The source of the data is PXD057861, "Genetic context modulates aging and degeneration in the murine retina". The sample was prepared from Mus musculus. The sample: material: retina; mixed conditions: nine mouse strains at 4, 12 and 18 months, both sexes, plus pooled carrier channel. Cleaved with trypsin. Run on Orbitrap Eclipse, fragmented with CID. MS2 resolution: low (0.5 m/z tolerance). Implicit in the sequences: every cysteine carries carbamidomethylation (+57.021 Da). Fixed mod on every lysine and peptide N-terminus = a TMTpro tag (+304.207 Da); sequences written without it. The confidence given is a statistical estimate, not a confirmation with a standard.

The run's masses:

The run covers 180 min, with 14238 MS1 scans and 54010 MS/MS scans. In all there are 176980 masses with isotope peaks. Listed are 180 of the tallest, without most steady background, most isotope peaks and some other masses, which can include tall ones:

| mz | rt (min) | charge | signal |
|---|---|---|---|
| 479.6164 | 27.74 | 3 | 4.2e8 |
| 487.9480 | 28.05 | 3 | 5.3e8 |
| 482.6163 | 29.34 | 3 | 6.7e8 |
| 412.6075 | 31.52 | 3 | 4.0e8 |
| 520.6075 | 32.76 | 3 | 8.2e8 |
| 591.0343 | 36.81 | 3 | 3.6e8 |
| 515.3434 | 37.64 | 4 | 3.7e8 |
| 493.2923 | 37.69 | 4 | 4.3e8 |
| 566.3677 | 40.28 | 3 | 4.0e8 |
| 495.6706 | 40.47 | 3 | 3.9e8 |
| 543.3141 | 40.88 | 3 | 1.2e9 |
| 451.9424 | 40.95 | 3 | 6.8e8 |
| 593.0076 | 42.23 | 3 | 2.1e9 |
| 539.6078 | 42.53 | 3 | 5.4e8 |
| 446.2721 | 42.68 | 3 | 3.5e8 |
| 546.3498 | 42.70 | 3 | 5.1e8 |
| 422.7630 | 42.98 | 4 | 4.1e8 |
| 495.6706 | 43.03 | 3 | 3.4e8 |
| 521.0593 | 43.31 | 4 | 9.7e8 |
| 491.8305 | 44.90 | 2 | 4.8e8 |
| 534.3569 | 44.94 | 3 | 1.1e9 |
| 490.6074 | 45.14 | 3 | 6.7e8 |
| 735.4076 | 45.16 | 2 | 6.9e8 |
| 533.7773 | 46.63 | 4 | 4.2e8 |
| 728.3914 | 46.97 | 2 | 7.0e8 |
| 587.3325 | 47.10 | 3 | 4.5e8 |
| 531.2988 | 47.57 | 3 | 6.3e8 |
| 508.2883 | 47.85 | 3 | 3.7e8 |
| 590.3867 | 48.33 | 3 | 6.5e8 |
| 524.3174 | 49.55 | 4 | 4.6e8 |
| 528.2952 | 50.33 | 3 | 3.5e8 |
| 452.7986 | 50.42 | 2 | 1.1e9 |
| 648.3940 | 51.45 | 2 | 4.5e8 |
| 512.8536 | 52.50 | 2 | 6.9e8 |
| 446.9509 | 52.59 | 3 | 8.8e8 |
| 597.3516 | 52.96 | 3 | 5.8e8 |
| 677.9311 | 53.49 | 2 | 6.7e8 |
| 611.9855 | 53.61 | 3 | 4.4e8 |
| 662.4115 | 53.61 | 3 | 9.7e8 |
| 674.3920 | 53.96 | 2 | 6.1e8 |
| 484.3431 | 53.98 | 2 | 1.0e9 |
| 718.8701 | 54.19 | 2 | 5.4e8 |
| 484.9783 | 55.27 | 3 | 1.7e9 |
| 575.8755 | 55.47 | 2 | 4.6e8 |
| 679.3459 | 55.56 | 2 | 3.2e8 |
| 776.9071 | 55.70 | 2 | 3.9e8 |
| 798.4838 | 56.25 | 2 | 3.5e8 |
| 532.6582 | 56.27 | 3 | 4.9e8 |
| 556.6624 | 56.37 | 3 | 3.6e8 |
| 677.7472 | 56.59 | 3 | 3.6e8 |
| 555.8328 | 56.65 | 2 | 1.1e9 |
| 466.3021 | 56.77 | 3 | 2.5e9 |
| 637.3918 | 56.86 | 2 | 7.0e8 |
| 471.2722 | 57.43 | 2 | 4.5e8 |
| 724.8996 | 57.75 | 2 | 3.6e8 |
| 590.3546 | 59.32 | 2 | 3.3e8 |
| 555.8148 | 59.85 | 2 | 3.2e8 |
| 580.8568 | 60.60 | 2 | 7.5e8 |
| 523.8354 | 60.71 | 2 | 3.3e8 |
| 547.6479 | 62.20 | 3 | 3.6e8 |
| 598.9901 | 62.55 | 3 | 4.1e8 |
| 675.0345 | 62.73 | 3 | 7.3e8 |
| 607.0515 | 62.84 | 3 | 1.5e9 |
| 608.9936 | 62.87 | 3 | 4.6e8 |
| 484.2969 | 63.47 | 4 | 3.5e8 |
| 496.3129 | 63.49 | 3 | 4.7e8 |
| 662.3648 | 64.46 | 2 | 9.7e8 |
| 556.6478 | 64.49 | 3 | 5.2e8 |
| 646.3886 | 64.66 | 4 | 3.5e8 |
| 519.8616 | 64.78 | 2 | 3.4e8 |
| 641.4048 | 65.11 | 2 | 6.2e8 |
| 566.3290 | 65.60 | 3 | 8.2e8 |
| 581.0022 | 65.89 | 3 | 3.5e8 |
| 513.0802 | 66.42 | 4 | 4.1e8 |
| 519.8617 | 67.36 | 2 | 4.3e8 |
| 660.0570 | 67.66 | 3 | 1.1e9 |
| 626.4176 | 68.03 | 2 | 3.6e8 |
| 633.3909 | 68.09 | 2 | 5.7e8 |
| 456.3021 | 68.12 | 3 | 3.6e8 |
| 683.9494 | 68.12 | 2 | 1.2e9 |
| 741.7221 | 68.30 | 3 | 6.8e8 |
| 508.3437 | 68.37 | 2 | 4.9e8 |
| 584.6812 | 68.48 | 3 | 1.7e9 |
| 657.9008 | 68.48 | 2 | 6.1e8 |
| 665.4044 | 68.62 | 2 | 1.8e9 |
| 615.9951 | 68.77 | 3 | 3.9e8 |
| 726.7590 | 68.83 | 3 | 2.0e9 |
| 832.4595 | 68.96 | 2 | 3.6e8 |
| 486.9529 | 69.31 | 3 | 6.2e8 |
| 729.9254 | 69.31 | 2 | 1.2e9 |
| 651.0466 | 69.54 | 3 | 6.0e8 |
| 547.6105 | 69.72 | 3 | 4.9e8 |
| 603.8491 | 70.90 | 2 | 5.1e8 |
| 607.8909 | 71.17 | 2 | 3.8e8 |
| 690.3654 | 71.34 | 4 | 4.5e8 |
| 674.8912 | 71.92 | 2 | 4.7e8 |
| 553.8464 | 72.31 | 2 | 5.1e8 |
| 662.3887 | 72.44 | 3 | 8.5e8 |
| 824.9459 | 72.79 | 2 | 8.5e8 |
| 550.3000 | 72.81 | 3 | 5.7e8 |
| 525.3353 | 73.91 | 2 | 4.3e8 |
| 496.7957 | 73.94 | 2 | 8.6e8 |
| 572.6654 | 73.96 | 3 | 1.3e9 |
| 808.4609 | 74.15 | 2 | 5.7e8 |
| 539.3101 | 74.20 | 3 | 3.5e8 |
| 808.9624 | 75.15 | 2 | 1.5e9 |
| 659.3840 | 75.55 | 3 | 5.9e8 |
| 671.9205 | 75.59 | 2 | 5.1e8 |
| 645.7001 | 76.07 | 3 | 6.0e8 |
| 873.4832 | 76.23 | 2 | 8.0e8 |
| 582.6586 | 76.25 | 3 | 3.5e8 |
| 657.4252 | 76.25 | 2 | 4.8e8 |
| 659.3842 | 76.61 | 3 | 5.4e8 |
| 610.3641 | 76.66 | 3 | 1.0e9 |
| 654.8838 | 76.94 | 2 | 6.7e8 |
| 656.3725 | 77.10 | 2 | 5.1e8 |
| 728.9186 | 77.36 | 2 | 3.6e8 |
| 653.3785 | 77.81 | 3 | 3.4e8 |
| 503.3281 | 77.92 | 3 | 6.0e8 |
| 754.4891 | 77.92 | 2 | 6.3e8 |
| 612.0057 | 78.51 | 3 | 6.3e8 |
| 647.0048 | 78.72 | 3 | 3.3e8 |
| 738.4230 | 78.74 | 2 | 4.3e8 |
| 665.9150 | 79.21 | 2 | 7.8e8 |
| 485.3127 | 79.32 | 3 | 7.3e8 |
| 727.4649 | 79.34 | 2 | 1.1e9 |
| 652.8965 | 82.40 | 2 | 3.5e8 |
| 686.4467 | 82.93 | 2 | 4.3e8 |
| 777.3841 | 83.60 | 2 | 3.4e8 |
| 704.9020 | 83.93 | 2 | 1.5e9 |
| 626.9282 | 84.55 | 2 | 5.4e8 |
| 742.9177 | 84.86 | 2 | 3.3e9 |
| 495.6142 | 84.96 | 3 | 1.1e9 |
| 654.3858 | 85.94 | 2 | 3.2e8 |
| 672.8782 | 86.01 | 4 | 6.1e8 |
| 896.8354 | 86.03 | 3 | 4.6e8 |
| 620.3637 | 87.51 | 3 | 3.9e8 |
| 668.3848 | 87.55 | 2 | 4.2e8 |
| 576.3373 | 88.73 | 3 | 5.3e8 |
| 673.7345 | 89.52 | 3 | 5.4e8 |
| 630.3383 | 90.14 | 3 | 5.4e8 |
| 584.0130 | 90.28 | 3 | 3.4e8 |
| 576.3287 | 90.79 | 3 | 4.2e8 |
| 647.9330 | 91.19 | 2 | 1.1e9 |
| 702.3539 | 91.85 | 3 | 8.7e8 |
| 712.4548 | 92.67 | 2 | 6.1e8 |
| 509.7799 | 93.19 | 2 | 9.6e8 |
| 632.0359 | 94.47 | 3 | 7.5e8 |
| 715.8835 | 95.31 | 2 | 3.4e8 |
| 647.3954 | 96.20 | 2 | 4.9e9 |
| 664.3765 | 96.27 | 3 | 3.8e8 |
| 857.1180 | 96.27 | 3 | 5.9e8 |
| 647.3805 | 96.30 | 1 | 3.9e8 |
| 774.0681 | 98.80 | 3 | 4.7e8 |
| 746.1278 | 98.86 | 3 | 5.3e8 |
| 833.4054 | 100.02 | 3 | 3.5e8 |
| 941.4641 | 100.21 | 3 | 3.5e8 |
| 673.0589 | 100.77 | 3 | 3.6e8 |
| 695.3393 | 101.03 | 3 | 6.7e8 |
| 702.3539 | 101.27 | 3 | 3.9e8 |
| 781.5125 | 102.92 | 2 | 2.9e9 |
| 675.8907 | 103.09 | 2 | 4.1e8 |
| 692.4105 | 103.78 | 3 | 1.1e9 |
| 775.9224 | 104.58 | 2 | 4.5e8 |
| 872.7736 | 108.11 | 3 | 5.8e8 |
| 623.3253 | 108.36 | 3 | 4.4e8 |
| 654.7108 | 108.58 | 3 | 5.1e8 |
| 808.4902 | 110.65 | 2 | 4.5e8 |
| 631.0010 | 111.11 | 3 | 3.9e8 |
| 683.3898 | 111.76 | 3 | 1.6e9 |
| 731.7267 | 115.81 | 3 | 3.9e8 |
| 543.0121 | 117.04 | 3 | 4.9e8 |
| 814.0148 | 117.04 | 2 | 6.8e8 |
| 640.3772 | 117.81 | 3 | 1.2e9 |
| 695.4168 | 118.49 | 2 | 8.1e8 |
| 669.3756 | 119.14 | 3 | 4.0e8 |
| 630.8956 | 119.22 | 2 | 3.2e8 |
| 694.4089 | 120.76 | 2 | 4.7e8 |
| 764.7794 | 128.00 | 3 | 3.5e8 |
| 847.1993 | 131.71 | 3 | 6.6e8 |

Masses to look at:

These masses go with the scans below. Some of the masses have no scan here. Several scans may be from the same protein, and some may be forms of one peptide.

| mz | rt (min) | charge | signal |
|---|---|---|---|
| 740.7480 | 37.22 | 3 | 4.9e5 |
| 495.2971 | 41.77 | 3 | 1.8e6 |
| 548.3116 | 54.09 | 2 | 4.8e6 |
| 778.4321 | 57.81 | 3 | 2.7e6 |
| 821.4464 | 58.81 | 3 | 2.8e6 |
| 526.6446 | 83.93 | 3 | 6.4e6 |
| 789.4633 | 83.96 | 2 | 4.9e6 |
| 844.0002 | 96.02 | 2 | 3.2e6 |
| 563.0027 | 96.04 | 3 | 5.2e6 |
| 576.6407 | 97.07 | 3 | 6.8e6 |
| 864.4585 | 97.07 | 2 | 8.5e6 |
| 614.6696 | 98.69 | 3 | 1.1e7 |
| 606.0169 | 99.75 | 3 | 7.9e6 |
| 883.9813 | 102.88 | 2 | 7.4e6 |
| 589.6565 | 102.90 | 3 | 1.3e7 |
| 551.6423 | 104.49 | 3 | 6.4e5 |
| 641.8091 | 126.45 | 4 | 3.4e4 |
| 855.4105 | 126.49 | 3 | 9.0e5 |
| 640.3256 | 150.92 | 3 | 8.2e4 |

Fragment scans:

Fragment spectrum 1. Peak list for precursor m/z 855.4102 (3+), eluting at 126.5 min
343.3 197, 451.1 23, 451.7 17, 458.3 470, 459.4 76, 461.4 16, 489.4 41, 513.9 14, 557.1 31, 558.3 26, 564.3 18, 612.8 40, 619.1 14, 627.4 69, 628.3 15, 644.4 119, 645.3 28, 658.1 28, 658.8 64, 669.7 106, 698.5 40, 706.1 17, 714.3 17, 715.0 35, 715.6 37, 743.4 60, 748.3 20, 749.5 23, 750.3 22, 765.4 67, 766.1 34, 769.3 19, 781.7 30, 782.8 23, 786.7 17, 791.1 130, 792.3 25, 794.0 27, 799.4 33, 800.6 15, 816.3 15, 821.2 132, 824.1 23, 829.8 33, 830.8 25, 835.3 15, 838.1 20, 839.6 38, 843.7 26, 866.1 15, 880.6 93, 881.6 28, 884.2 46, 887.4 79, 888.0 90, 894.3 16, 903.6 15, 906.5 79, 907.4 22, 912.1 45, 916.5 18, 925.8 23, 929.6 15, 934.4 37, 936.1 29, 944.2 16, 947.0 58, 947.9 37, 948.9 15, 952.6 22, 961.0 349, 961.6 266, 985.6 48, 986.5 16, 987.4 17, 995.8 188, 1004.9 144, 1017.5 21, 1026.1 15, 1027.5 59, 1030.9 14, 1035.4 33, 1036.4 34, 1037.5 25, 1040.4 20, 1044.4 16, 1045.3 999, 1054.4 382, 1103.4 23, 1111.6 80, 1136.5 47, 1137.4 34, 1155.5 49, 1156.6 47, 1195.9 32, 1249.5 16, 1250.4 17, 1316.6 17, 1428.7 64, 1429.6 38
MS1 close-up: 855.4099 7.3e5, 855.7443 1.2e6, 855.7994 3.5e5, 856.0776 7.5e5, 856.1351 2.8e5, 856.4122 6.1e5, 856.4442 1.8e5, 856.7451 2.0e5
Proposed peptide: PSPYMFQCITEDFSVDPAR
How sure: 0.99
Could also be: -
Source protein: Chronophin (Pdxp, P60487)
Fragment annotation:
343.3 → y3
458.3 → y4
459.4 → y4 13C
489.4 → b2
644.4 → y6
645.3 → y6 13C
715.0 → b9^2
749.5 → b4
765.4 → b10^2
821.2 → b11-H2O^2
880.6 → b5
881.6 → b5 13C
887.4 → b12^2
906.5 → y8
907.4 → y8 13C
961.0 → b13^2
995.8 → b14-H2O^2
1004.9 → b14^2
1017.5 → y9-H2O
1027.5 → b6
1045.3 → b15-H2O^2
1054.4 → b15^2
1111.6 → b16^2
1136.5 → y10
1137.4 → y10 13C
1155.5 → b7
1428.7 → b9
1429.6 → b9 13C

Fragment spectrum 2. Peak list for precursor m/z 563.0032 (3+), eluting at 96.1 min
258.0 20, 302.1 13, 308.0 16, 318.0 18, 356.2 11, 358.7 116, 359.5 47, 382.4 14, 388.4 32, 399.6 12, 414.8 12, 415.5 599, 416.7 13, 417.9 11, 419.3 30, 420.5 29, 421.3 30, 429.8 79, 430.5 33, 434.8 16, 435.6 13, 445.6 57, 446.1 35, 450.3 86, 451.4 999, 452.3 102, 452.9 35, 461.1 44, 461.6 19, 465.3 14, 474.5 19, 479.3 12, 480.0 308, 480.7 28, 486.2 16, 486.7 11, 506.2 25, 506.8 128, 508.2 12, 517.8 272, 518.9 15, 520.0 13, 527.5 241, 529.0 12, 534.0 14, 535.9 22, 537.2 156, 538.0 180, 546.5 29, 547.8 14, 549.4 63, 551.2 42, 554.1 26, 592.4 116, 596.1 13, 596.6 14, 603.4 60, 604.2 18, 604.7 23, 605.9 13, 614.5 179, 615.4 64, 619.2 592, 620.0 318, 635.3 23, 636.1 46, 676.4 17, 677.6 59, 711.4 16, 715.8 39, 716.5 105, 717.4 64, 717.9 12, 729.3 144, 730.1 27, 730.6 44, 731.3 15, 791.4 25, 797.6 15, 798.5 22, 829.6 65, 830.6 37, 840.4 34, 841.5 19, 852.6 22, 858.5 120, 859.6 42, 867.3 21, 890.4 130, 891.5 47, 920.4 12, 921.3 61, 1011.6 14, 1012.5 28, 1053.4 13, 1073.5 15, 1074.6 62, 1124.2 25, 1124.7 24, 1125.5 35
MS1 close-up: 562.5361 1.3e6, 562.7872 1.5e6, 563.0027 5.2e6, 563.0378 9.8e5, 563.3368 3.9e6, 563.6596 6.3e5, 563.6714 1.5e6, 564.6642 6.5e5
Proposed peptide: AVQLLEDYK
How sure: 0.99
Could also be: -
Source protein: Sideroflexin-5 (Sfxn5, Q925N0)
Fragment annotation:
358.7 → b4^2
415.5 → b5^2
429.8 → y4^2
451.4 → y1
452.3 → y1 13C
480.0 → b6^2
537.2 → b7^2
603.4 → b3
604.2 → b3 13C
614.5 → y2
615.4 → y2 13C
619.2 → b8^2
716.5 → b4
717.4 → b4 13C
729.3 → y3
829.6 → b5
830.6 → b5 13C
858.5 → y4
859.6 → y4 13C

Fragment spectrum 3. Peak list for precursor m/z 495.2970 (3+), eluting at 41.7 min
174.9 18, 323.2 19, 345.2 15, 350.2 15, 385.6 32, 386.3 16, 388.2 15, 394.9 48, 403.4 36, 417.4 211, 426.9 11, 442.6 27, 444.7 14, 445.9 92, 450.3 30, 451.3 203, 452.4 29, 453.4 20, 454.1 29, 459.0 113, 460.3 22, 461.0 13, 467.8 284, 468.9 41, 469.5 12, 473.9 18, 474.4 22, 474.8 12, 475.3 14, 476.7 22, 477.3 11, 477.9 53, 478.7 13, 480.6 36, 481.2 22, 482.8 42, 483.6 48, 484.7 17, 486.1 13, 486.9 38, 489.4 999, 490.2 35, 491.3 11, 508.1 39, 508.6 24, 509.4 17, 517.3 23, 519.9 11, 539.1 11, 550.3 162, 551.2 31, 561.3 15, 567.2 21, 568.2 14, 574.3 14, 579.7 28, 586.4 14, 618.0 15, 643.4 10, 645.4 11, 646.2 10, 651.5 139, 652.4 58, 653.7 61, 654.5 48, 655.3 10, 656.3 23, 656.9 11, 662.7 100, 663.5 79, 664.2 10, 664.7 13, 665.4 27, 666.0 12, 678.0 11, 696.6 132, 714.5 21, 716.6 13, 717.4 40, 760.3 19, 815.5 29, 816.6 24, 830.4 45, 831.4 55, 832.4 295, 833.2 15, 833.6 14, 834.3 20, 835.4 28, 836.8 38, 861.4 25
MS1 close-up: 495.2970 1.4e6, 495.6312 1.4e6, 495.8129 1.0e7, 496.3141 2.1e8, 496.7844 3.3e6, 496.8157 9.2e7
Proposed peptide: YVEHTVK
How sure: 0.98
Could also be: -
Source protein: DnaJ homolog subfamily C member 8 (Dnajc8, Q6NZB0)
Fragment annotation:
394.9 → y4^2
417.4 → b4^2
451.3 → y1
452.4 → y1 13C
459.0 → b5-H2O^2
467.8 → b5^2
489.4 → parent-H2O^3
517.3 → b6^2
550.3 → y2
551.2 → y2 13C
651.5 → y3
652.4 → y3 13C
696.6 → b3

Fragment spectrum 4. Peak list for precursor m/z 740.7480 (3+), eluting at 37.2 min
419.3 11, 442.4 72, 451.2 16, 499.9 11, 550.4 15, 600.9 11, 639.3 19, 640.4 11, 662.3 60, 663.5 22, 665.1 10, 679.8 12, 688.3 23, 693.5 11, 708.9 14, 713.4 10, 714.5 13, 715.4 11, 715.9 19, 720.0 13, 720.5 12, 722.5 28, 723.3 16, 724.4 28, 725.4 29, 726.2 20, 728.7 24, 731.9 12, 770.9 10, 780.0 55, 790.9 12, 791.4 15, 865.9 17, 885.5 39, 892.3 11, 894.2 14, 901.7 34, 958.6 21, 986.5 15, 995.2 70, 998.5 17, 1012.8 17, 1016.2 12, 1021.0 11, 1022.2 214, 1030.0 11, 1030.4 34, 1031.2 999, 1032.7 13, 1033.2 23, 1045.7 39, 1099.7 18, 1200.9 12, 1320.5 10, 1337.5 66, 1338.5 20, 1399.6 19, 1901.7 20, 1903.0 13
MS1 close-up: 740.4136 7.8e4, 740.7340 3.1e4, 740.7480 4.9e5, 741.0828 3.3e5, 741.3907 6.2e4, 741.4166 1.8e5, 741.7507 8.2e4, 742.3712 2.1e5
Proposed peptide: NAGDETQTTDKK
How sure: 0.99
Could also be: -
Source protein: Podoplanin (Pdpn, Q62011)
Fragment annotation:
442.4 → y2^2
662.3 → b4
663.5 → b4 13C
780.0 → y8^2
885.5 → b11^2
901.7 → y11^2
1337.5 → b10
1338.5 → b10 13C

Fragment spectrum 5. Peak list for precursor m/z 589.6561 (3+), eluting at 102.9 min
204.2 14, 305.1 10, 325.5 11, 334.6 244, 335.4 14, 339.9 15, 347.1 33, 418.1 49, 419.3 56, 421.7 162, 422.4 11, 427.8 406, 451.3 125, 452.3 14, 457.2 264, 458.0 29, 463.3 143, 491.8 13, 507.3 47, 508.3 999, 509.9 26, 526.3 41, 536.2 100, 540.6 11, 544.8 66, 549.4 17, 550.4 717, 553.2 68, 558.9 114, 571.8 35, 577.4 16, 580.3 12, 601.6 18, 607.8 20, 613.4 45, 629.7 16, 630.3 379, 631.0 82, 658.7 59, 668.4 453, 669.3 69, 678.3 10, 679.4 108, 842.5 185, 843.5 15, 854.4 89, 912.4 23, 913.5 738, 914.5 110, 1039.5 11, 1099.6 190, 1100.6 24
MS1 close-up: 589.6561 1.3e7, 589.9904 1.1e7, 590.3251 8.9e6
Proposed peptide: NFLYAWCGK
How sure: 0.99
Could also be: -
Source protein: ATP-dependent RNA helicase A (Dhx9, O70133)
Fragment annotation:
334.6 → y3^2
419.3 → b1
421.7 → b4^2
427.8 → y4^2
451.3 → y1
452.3 → y1 13C
457.2 → b5^2
463.3 → y5^2
508.3 → y2
544.8 → y6^2
550.4 → b6^2
630.3 → b7^2
658.7 → b8^2
668.4 → y3
669.3 → y3 13C
679.4 → b3
842.5 → b4
843.5 → b4 13C
854.4 → y4
913.5 → b5
914.5 → b5 13C
1099.6 → b6
1100.6 → b6 13C

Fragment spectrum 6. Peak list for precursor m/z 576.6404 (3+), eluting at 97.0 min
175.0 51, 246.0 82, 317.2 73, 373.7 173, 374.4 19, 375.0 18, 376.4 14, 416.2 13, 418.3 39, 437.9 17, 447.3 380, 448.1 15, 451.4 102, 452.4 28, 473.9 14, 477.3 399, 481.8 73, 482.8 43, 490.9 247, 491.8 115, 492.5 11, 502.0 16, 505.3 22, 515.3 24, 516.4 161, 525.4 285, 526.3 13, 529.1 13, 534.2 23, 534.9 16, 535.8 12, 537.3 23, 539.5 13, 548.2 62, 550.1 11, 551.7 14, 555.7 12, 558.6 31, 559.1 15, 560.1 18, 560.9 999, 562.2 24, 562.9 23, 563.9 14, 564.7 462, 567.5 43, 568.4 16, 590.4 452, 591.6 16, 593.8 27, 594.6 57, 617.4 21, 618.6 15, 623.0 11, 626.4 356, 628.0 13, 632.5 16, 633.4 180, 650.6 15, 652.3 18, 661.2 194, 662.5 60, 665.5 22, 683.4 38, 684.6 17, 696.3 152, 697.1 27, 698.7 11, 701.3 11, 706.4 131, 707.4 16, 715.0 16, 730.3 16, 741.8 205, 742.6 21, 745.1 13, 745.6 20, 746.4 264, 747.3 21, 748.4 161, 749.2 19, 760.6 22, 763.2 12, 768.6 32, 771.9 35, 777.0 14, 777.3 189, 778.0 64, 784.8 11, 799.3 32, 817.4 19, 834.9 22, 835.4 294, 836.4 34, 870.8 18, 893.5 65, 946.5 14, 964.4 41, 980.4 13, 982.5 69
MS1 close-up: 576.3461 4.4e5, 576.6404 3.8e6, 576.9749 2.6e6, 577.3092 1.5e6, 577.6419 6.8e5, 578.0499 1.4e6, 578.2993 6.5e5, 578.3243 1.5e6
Proposed peptide: AEQLFSSALCAAR
How sure: 0.99
Could also be: -
Source protein: Chronophin (Pdxp, P60487)
Fragment annotation:
175.0 → y1
246.0 → y2
317.2 → y3
373.7 → b4^2
418.3 → y8^2
447.3 → b5^2
477.3 → y4 or a2
490.9 → b6^2
505.3 → b2
525.4 → b7-H2O^2
548.2 → y10^2
560.9 → b8-H2O^2
590.4 → y5
626.4 → b9^2
633.4 → b3
661.2 → y6
706.4 → b10^2
741.8 → b11^2
746.4 → b4
747.3 → b4 13C
748.4 → y7
777.3 → b12^2
835.4 → y8
836.4 → y8 13C
893.5 → b5
982.5 → y9

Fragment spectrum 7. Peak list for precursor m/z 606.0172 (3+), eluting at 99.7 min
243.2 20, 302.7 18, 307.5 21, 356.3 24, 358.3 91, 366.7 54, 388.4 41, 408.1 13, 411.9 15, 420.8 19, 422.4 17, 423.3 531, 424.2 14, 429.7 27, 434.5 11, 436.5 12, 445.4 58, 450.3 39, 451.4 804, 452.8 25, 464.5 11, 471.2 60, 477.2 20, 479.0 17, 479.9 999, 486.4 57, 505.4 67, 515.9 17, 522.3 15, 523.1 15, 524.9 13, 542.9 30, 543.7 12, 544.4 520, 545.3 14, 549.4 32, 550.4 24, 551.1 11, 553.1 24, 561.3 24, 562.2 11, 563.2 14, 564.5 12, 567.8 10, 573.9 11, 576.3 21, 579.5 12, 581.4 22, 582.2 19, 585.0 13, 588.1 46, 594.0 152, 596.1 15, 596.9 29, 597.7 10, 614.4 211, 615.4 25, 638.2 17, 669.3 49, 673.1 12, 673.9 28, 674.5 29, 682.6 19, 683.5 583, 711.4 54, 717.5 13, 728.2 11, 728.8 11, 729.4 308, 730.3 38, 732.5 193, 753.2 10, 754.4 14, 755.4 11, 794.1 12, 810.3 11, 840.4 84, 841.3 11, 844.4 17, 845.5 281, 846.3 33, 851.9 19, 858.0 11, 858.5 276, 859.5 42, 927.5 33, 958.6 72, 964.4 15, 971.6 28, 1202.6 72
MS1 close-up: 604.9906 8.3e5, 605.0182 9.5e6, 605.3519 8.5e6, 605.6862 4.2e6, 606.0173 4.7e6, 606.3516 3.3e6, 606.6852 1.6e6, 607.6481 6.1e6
Relative to scan 2, this peptide measures about 129.04 Da heavier. The peaks in common include scan 2's y1, y2, y3, y4 and y4^2. Shifted by that mass, divided by the ion's charge: that scan's b3 to 732.5 (b4 here), b4 to 845.5 (b5 here), b4^2 to 423.3 (b5^2 here), b5 to 958.6 (b6 here), b5^2 to 479.9 (b6^2 here).
Proposed peptide: EAVQLLEDYK
How sure: 0.99
Could also be: -
Source protein: Sideroflexin-5 (Sfxn5, Q925N0)
Fragment annotation:
423.3 → b5^2
429.7 → y4^2
451.4 → y1
479.9 → b6^2
486.4 → y5^2
505.4 → b2
542.9 → y6^2
544.4 → b7^2
614.4 → y2
615.4 → y2 13C
674.5 → b9-H2O^2
683.5 → b9^2
711.4 → y3-H2O
729.4 → y3
730.3 → y3 13C
732.5 → b4
840.4 → y4-H2O
841.3 → y4-H2O 13C
845.5 → b5
846.3 → b5 13C
858.5 → y4
859.5 → y4 13C
958.6 → b6
971.6 → y5
1202.6 → b8

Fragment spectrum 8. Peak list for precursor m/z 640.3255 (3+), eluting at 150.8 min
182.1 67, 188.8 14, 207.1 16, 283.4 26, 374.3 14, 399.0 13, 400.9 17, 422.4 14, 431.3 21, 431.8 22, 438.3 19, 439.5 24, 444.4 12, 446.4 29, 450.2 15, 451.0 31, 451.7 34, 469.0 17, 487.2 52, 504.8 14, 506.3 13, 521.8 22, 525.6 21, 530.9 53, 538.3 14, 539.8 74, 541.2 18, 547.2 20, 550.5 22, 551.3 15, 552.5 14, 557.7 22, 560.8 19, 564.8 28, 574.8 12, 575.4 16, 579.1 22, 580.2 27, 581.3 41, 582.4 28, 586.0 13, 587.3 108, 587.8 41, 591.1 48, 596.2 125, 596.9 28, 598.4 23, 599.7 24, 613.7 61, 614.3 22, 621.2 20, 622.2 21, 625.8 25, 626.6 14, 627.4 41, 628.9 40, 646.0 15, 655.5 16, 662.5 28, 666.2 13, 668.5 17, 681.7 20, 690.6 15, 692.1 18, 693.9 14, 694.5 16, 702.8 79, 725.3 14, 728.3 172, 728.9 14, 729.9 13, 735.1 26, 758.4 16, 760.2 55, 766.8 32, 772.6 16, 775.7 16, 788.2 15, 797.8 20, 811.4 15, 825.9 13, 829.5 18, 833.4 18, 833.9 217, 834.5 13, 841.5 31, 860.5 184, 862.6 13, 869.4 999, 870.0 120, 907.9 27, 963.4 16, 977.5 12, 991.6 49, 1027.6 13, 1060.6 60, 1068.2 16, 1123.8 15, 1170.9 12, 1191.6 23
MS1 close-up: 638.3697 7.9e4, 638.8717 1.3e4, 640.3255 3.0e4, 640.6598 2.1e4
Proposed peptide: LEDLSESIVNDFAY
How sure: 0.90
Could also be: -
Source protein: Transmembrane emp24 domain-containing protein 10 (Tmed10, Q9D1D4)
Fragment annotation:
182.1 → y1
539.8 → b7^2
587.3 → b8-H2O^2
596.2 → b8^2
662.5 → b3
728.3 → y6
833.9 → b12^2
841.5 → y7
860.5 → b13-H2O^2
869.4 → b13^2
991.6 → b6
1191.6 → b8

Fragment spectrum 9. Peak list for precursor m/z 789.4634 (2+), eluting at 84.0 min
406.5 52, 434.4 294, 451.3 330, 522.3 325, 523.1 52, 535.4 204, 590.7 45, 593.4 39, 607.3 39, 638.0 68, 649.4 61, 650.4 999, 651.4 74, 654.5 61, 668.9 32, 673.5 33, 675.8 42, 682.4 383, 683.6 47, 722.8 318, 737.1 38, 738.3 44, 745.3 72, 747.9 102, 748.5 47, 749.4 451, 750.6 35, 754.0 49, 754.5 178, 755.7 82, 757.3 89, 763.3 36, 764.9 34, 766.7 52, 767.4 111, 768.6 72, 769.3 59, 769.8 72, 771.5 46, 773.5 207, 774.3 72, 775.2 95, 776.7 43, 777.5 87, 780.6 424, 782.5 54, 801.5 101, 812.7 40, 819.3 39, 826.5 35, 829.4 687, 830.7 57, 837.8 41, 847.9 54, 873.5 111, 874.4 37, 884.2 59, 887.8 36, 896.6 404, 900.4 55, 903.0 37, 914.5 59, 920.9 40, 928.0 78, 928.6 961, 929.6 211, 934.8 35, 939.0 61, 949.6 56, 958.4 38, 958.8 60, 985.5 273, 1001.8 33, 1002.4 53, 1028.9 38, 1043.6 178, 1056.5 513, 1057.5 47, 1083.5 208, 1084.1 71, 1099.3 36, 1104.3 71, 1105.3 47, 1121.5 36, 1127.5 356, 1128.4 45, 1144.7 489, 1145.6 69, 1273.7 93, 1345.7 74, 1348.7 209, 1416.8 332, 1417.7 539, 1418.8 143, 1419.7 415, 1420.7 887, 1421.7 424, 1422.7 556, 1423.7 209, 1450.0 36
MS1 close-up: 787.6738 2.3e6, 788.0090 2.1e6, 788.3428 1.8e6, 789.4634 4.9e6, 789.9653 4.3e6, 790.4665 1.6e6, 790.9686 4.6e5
Proposed peptide: ETFFVGAAK
How sure: 0.99
Could also be: -
Source protein: Fas apoptotic inhibitory molecule 1 (Faim, Q9WUD8)
Fragment annotation:
434.4 → b1
451.3 → y1
522.3 → y2 or y7^2
535.4 → b2
593.4 → y3
650.4 → y4
651.4 → y4 13C
682.4 → b3
683.6 → b3 13C
749.4 → y5
750.6 → y5 13C
780.6 → parent-H2O^2
801.5 → a4
829.4 → b4
896.6 → y6
928.6 → b5
929.6 → b5 13C
985.5 → b6
1043.6 → y7
1056.5 → b7
1057.5 → b7 13C
1127.5 → b8
1128.4 → b8 13C
1144.7 → y8
1145.6 → y8 13C

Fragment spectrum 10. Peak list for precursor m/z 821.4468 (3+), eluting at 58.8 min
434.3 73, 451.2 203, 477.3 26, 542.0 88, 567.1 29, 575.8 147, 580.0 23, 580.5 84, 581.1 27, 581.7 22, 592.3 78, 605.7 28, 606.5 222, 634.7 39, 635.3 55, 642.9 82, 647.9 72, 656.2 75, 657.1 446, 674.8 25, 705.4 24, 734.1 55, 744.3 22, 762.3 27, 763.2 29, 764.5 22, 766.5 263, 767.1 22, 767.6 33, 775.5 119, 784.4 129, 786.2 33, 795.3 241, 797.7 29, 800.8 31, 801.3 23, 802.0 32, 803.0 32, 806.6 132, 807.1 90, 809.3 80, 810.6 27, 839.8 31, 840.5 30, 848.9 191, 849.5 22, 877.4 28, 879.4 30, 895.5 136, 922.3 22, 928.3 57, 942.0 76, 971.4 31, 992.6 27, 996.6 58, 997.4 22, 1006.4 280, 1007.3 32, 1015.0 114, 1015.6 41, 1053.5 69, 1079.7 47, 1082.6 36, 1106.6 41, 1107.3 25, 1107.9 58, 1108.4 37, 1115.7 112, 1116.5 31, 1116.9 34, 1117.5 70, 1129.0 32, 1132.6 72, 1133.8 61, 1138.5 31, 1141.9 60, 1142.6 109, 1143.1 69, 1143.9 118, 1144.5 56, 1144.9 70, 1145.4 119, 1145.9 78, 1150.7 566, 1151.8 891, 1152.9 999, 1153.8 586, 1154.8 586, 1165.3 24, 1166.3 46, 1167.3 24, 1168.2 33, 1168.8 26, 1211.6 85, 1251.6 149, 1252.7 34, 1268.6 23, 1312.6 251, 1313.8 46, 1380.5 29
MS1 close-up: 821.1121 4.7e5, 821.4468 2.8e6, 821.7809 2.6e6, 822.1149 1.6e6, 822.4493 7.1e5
Proposed peptide: ESKEETPGTEWEK
How sure: 0.99
Could also be: -
Source protein: Clathrin light chain B (Cltb, Q6IRU5)
Fragment annotation:
451.2 → y1
542.0 → b4^2
575.8 → y7^2
580.5 → y2
606.5 → b5^2
657.1 → b6^2
766.5 → y3
775.5 → b9-H2O^2
784.4 → b9^2
848.9 → b10^2
895.5 → y4
996.6 → y5
997.4 → y5 13C
1006.4 → b12^2
1015.0 → y12^2
1053.5 → y6
1082.6 → b4
1150.7 → y7
1211.6 → b5
1251.6 → y8
1252.7 → y8 13C
1312.6 → b6
1313.8 → b6 13C

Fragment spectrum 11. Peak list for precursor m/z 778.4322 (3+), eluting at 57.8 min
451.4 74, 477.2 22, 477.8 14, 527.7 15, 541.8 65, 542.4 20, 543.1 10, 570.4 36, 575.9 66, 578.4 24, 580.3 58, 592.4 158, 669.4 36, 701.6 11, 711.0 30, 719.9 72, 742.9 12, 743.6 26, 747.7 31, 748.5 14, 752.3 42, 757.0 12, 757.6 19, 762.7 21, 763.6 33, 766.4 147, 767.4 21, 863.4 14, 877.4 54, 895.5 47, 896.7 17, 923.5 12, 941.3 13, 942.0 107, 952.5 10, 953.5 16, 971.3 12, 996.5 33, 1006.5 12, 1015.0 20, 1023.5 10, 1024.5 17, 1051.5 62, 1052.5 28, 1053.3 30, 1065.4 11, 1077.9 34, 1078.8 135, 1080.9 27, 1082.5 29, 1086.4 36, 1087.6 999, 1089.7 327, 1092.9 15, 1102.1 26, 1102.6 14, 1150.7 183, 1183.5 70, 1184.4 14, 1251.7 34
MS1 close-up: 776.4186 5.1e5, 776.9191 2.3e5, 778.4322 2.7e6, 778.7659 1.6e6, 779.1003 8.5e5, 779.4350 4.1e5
Against scan 10, this peptide measures about 129.04 Da lighter. The peaks in common include scan 10's y1, y2, y3, y4, y5, y7, y7^2 and y8. Shifted by that mass, divided by the ion's charge: that scan's b5 to 1082.5 (b4 here), b6^2 to 592.4 (b5^2 here), b9^2 to 719.9 (b8^2 here), b12^2 to 942.0 (b11^2 here).
Proposed peptide: SKEETPGTEWEK
How sure: 0.99
Could also be: -
Source protein: Clathrin light chain B (Cltb, Q6IRU5)
Fragment annotation:
451.4 → y1
575.9 → y7^2
580.3 → y2
592.4 → b5^2
669.4 → b7^2
711.0 → b8-H2O^2
719.9 → b8^2
766.4 → y3
767.4 → y3 13C
895.5 → y4
896.7 → y4 13C
942.0 → b11^2
996.5 → y5
1082.5 → b4
1150.7 → y7
1251.7 → y8

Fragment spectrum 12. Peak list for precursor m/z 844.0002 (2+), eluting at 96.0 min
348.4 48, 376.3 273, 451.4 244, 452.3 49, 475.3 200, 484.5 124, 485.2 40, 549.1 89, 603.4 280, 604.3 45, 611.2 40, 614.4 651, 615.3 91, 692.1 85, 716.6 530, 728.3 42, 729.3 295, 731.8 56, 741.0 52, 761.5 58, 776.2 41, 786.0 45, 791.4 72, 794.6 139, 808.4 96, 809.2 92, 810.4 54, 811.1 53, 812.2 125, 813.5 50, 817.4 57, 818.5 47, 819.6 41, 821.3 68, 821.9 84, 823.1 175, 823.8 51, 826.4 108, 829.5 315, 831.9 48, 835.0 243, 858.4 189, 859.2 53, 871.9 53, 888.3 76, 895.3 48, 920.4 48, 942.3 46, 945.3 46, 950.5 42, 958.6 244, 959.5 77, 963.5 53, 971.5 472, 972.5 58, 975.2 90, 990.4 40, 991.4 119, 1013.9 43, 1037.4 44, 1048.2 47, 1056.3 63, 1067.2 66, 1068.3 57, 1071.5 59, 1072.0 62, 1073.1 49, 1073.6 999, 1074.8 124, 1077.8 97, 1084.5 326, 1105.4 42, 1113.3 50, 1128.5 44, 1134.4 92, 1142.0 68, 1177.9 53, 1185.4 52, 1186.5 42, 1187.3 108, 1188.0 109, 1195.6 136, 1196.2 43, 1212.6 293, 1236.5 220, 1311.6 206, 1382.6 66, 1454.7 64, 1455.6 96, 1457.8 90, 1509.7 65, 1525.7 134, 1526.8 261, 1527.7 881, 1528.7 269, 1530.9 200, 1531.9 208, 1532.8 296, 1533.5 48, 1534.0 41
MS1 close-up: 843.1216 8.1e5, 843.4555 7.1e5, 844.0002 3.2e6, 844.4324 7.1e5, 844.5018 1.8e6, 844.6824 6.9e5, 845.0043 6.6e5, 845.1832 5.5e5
Same neutral mass as scan 2, at another charge and at about the same time. The peaks in common include that scan's b3, b4, b5, y1, y2, y3 and y4.
Proposed peptide: AVQLLEDYK
How sure: 0.99
Could also be: -
Source protein: Sideroflexin-5 (Sfxn5, Q925N0)
Fragment annotation:
348.4 → a1
376.3 → b1
451.4 → y1
452.3 → y1 13C
475.3 → b2
603.4 → b3
604.3 → b3 13C
614.4 → y2
615.3 → y2 13C
716.6 → b4
729.3 → y3
829.5 → b5
835.0 → parent-H2O^2
858.4 → y4
859.2 → y4 13C
958.6 → b6
959.5 → b6 13C
971.5 → y5
972.5 → y5 13C
1073.6 → b7
1074.8 → b7 13C
1084.5 → y6
1195.6 → y7-NH3
1212.6 → y7
1236.5 → b8
1311.6 → y8

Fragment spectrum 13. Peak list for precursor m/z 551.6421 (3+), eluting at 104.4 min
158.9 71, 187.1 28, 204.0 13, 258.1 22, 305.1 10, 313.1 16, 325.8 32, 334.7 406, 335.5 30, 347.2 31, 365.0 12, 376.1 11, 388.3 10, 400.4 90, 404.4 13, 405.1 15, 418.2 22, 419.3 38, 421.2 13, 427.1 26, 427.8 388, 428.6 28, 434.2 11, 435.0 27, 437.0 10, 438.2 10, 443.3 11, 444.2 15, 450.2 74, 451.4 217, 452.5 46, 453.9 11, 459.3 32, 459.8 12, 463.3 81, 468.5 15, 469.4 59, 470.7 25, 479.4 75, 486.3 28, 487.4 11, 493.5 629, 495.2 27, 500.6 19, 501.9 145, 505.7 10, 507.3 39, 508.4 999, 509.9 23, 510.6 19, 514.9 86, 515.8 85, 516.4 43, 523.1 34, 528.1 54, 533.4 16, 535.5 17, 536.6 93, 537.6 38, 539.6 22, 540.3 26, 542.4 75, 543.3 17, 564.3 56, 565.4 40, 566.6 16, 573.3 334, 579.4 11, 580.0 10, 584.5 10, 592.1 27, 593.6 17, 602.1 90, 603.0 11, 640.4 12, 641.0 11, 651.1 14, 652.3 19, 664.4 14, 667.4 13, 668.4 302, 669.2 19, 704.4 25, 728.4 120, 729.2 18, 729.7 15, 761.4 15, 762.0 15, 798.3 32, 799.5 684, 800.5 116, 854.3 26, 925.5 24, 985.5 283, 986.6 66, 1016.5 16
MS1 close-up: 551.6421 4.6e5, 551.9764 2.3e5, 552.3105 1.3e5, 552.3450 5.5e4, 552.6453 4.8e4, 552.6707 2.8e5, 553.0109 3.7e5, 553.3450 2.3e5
Compared with scan 5, this peptide measures about 114.04 Da lighter. Shared peaks include that scan's y1, y2, y3, y3^2, y4^2 and y5^2. Moved by the same mass, divided by the ion's charge: scan 5's b4 to 728.4 (b3 here), b5 to 799.5 (b4 here), b5^2 to 400.4 (b4^2 here), b6 to 985.5 (b5 here), b6^2 to 493.5 (b5^2 here).
Proposed peptide: FLYAWCGK
How sure: 0.99
Could also be: -
Source protein: ATP-dependent RNA helicase A (Dhx9, O70133)
Fragment annotation:
334.7 → y3^2
400.4 → b4^2
427.8 → y4^2
451.4 → y1
452.5 → y1 13C
463.3 → y5^2
493.5 → b5^2
508.4 → y2
536.6 → y6-NH3^2
573.3 → b6^2
602.1 → b7^2
668.4 → y3
669.2 → y3 13C
728.4 → b3
799.5 → b4
800.5 → b4 13C
925.5 → y5
985.5 → b5
986.6 → b5 13C

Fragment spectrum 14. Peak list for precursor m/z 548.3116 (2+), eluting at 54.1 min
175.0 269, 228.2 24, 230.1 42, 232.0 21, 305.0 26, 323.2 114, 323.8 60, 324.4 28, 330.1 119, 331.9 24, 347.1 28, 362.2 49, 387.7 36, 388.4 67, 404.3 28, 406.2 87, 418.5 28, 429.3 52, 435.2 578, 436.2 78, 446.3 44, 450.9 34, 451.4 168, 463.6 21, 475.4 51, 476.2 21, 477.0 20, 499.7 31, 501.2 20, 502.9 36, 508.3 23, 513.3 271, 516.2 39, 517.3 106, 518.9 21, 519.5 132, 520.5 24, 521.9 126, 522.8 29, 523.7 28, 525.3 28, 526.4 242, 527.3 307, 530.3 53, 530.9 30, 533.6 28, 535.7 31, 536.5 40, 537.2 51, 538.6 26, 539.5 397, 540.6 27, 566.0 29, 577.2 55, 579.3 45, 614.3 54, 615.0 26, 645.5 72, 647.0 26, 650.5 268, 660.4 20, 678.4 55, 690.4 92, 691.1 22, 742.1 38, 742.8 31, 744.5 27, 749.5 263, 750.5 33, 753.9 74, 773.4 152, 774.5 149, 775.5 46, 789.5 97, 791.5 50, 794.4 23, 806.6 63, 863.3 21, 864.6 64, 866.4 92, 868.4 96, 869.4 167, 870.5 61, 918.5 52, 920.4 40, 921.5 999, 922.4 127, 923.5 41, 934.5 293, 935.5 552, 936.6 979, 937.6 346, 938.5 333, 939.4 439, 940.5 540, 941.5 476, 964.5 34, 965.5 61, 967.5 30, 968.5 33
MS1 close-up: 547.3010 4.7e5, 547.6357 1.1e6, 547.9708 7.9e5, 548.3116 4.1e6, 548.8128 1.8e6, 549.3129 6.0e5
Proposed peptide: TLMVGDR
How sure: 0.99
Could also be: -
Source protein: Chronophin (Pdxp, P60487)
Fragment annotation:
175.0 → y1
330.1 → y3-NH3
347.1 → y3
406.2 → b1
446.3 → y4
519.5 → b2
520.5 → b2 13C
539.5 → parent-H2O^2
577.2 → y5
650.5 → b3
690.4 → y6
749.5 → b4
750.5 → b4 13C
806.6 → b5
921.5 → b6
922.4 → b6 13C

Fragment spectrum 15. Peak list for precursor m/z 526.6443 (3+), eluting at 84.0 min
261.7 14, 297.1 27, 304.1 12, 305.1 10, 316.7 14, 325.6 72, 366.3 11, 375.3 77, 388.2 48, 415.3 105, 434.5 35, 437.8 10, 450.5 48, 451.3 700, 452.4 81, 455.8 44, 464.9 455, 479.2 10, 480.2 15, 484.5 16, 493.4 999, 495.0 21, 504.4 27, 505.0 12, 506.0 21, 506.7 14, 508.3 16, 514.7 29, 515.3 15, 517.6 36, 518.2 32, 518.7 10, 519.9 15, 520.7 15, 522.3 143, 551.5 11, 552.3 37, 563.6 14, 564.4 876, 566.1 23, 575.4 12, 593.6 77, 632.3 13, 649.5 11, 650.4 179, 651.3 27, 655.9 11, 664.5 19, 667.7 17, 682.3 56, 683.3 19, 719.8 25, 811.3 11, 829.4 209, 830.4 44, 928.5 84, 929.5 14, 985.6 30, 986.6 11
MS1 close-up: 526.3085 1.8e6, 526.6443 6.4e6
The same neutral mass as scan 9, at another charge and at about the same time. Shared peaks include scan 9's b3, b4, b5, b6, y1 and y4.
Proposed peptide: ETFFVGAAK
How sure: 0.99
Could also be: -
Source protein: Fas apoptotic inhibitory molecule 1 (Faim, Q9WUD8)
Fragment annotation:
297.1 → y3^2
375.3 → y5^2
415.3 → b4^2
451.3 → y1
452.4 → y1 13C
455.8 → b5-H2O^2
464.9 → b5^2
493.4 → b6^2
504.4 → y2-H2O
522.3 → y2
564.4 → b8^2
650.4 → y4
651.3 → y4 13C
682.3 → b3
683.3 → b3 13C
829.4 → b4
830.4 → b4 13C
928.5 → b5
929.5 → b5 13C
985.6 → b6
986.6 → b6 13C

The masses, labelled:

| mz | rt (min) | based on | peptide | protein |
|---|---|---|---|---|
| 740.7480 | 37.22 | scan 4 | NAGDETQTTDKK | Pdpn |
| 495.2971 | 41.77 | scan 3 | YVEHTVK | Dnajc8 |
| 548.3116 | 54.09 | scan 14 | TLMVGDR | Pdxp |
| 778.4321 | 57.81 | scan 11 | SKEETPGTEWEK | Cltb |
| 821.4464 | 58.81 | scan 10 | ESKEETPGTEWEK | Cltb |
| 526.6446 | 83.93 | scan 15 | ETFFVGAAK | Faim |
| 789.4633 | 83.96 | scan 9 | ETFFVGAAK | Faim |
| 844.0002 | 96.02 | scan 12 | AVQLLEDYK | Sfxn5 |
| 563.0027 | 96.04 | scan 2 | AVQLLEDYK | Sfxn5 |
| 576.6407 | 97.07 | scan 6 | AEQLFSSALCAAR | Pdxp |
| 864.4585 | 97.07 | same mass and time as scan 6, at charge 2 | AEQLFSSALCAAR | Pdxp |
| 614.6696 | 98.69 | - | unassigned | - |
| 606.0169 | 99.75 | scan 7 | EAVQLLEDYK | Sfxn5 |
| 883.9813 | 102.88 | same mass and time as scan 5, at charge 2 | NFLYAWCGK | Dhx9 |
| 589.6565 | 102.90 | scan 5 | NFLYAWCGK | Dhx9 |
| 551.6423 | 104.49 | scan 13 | FLYAWCGK | Dhx9 |
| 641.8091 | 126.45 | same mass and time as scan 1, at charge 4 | PSPYMFQCITEDFSVDPAR | Pdxp |
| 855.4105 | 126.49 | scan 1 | PSPYMFQCITEDFSVDPAR | Pdxp |
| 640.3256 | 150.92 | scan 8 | LEDLSESIVNDFAY | Tmed10 |

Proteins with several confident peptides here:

- Scans 1, 6 and 14: 3 peptides of Chronophin (Pdxp, P60487). These scans cover residues 82-94 and 210-235 of its 292 residues.
- Scans 2, 7 and 12: 2 peptides of Sideroflexin-5 (Sfxn5, Q925N0). These scans cover residues 64-73 of its 342 residues.
- Scans 5 and 13: 2 peptides of ATP-dependent RNA helicase A (Dhx9, O70133). These scans cover residues 6-14 of its 1380 residues.
- Scans 10 and 11: 2 peptides of Clathrin light chain B (Cltb, Q6IRU5). These scans cover residues 182-194 of its 229 residues.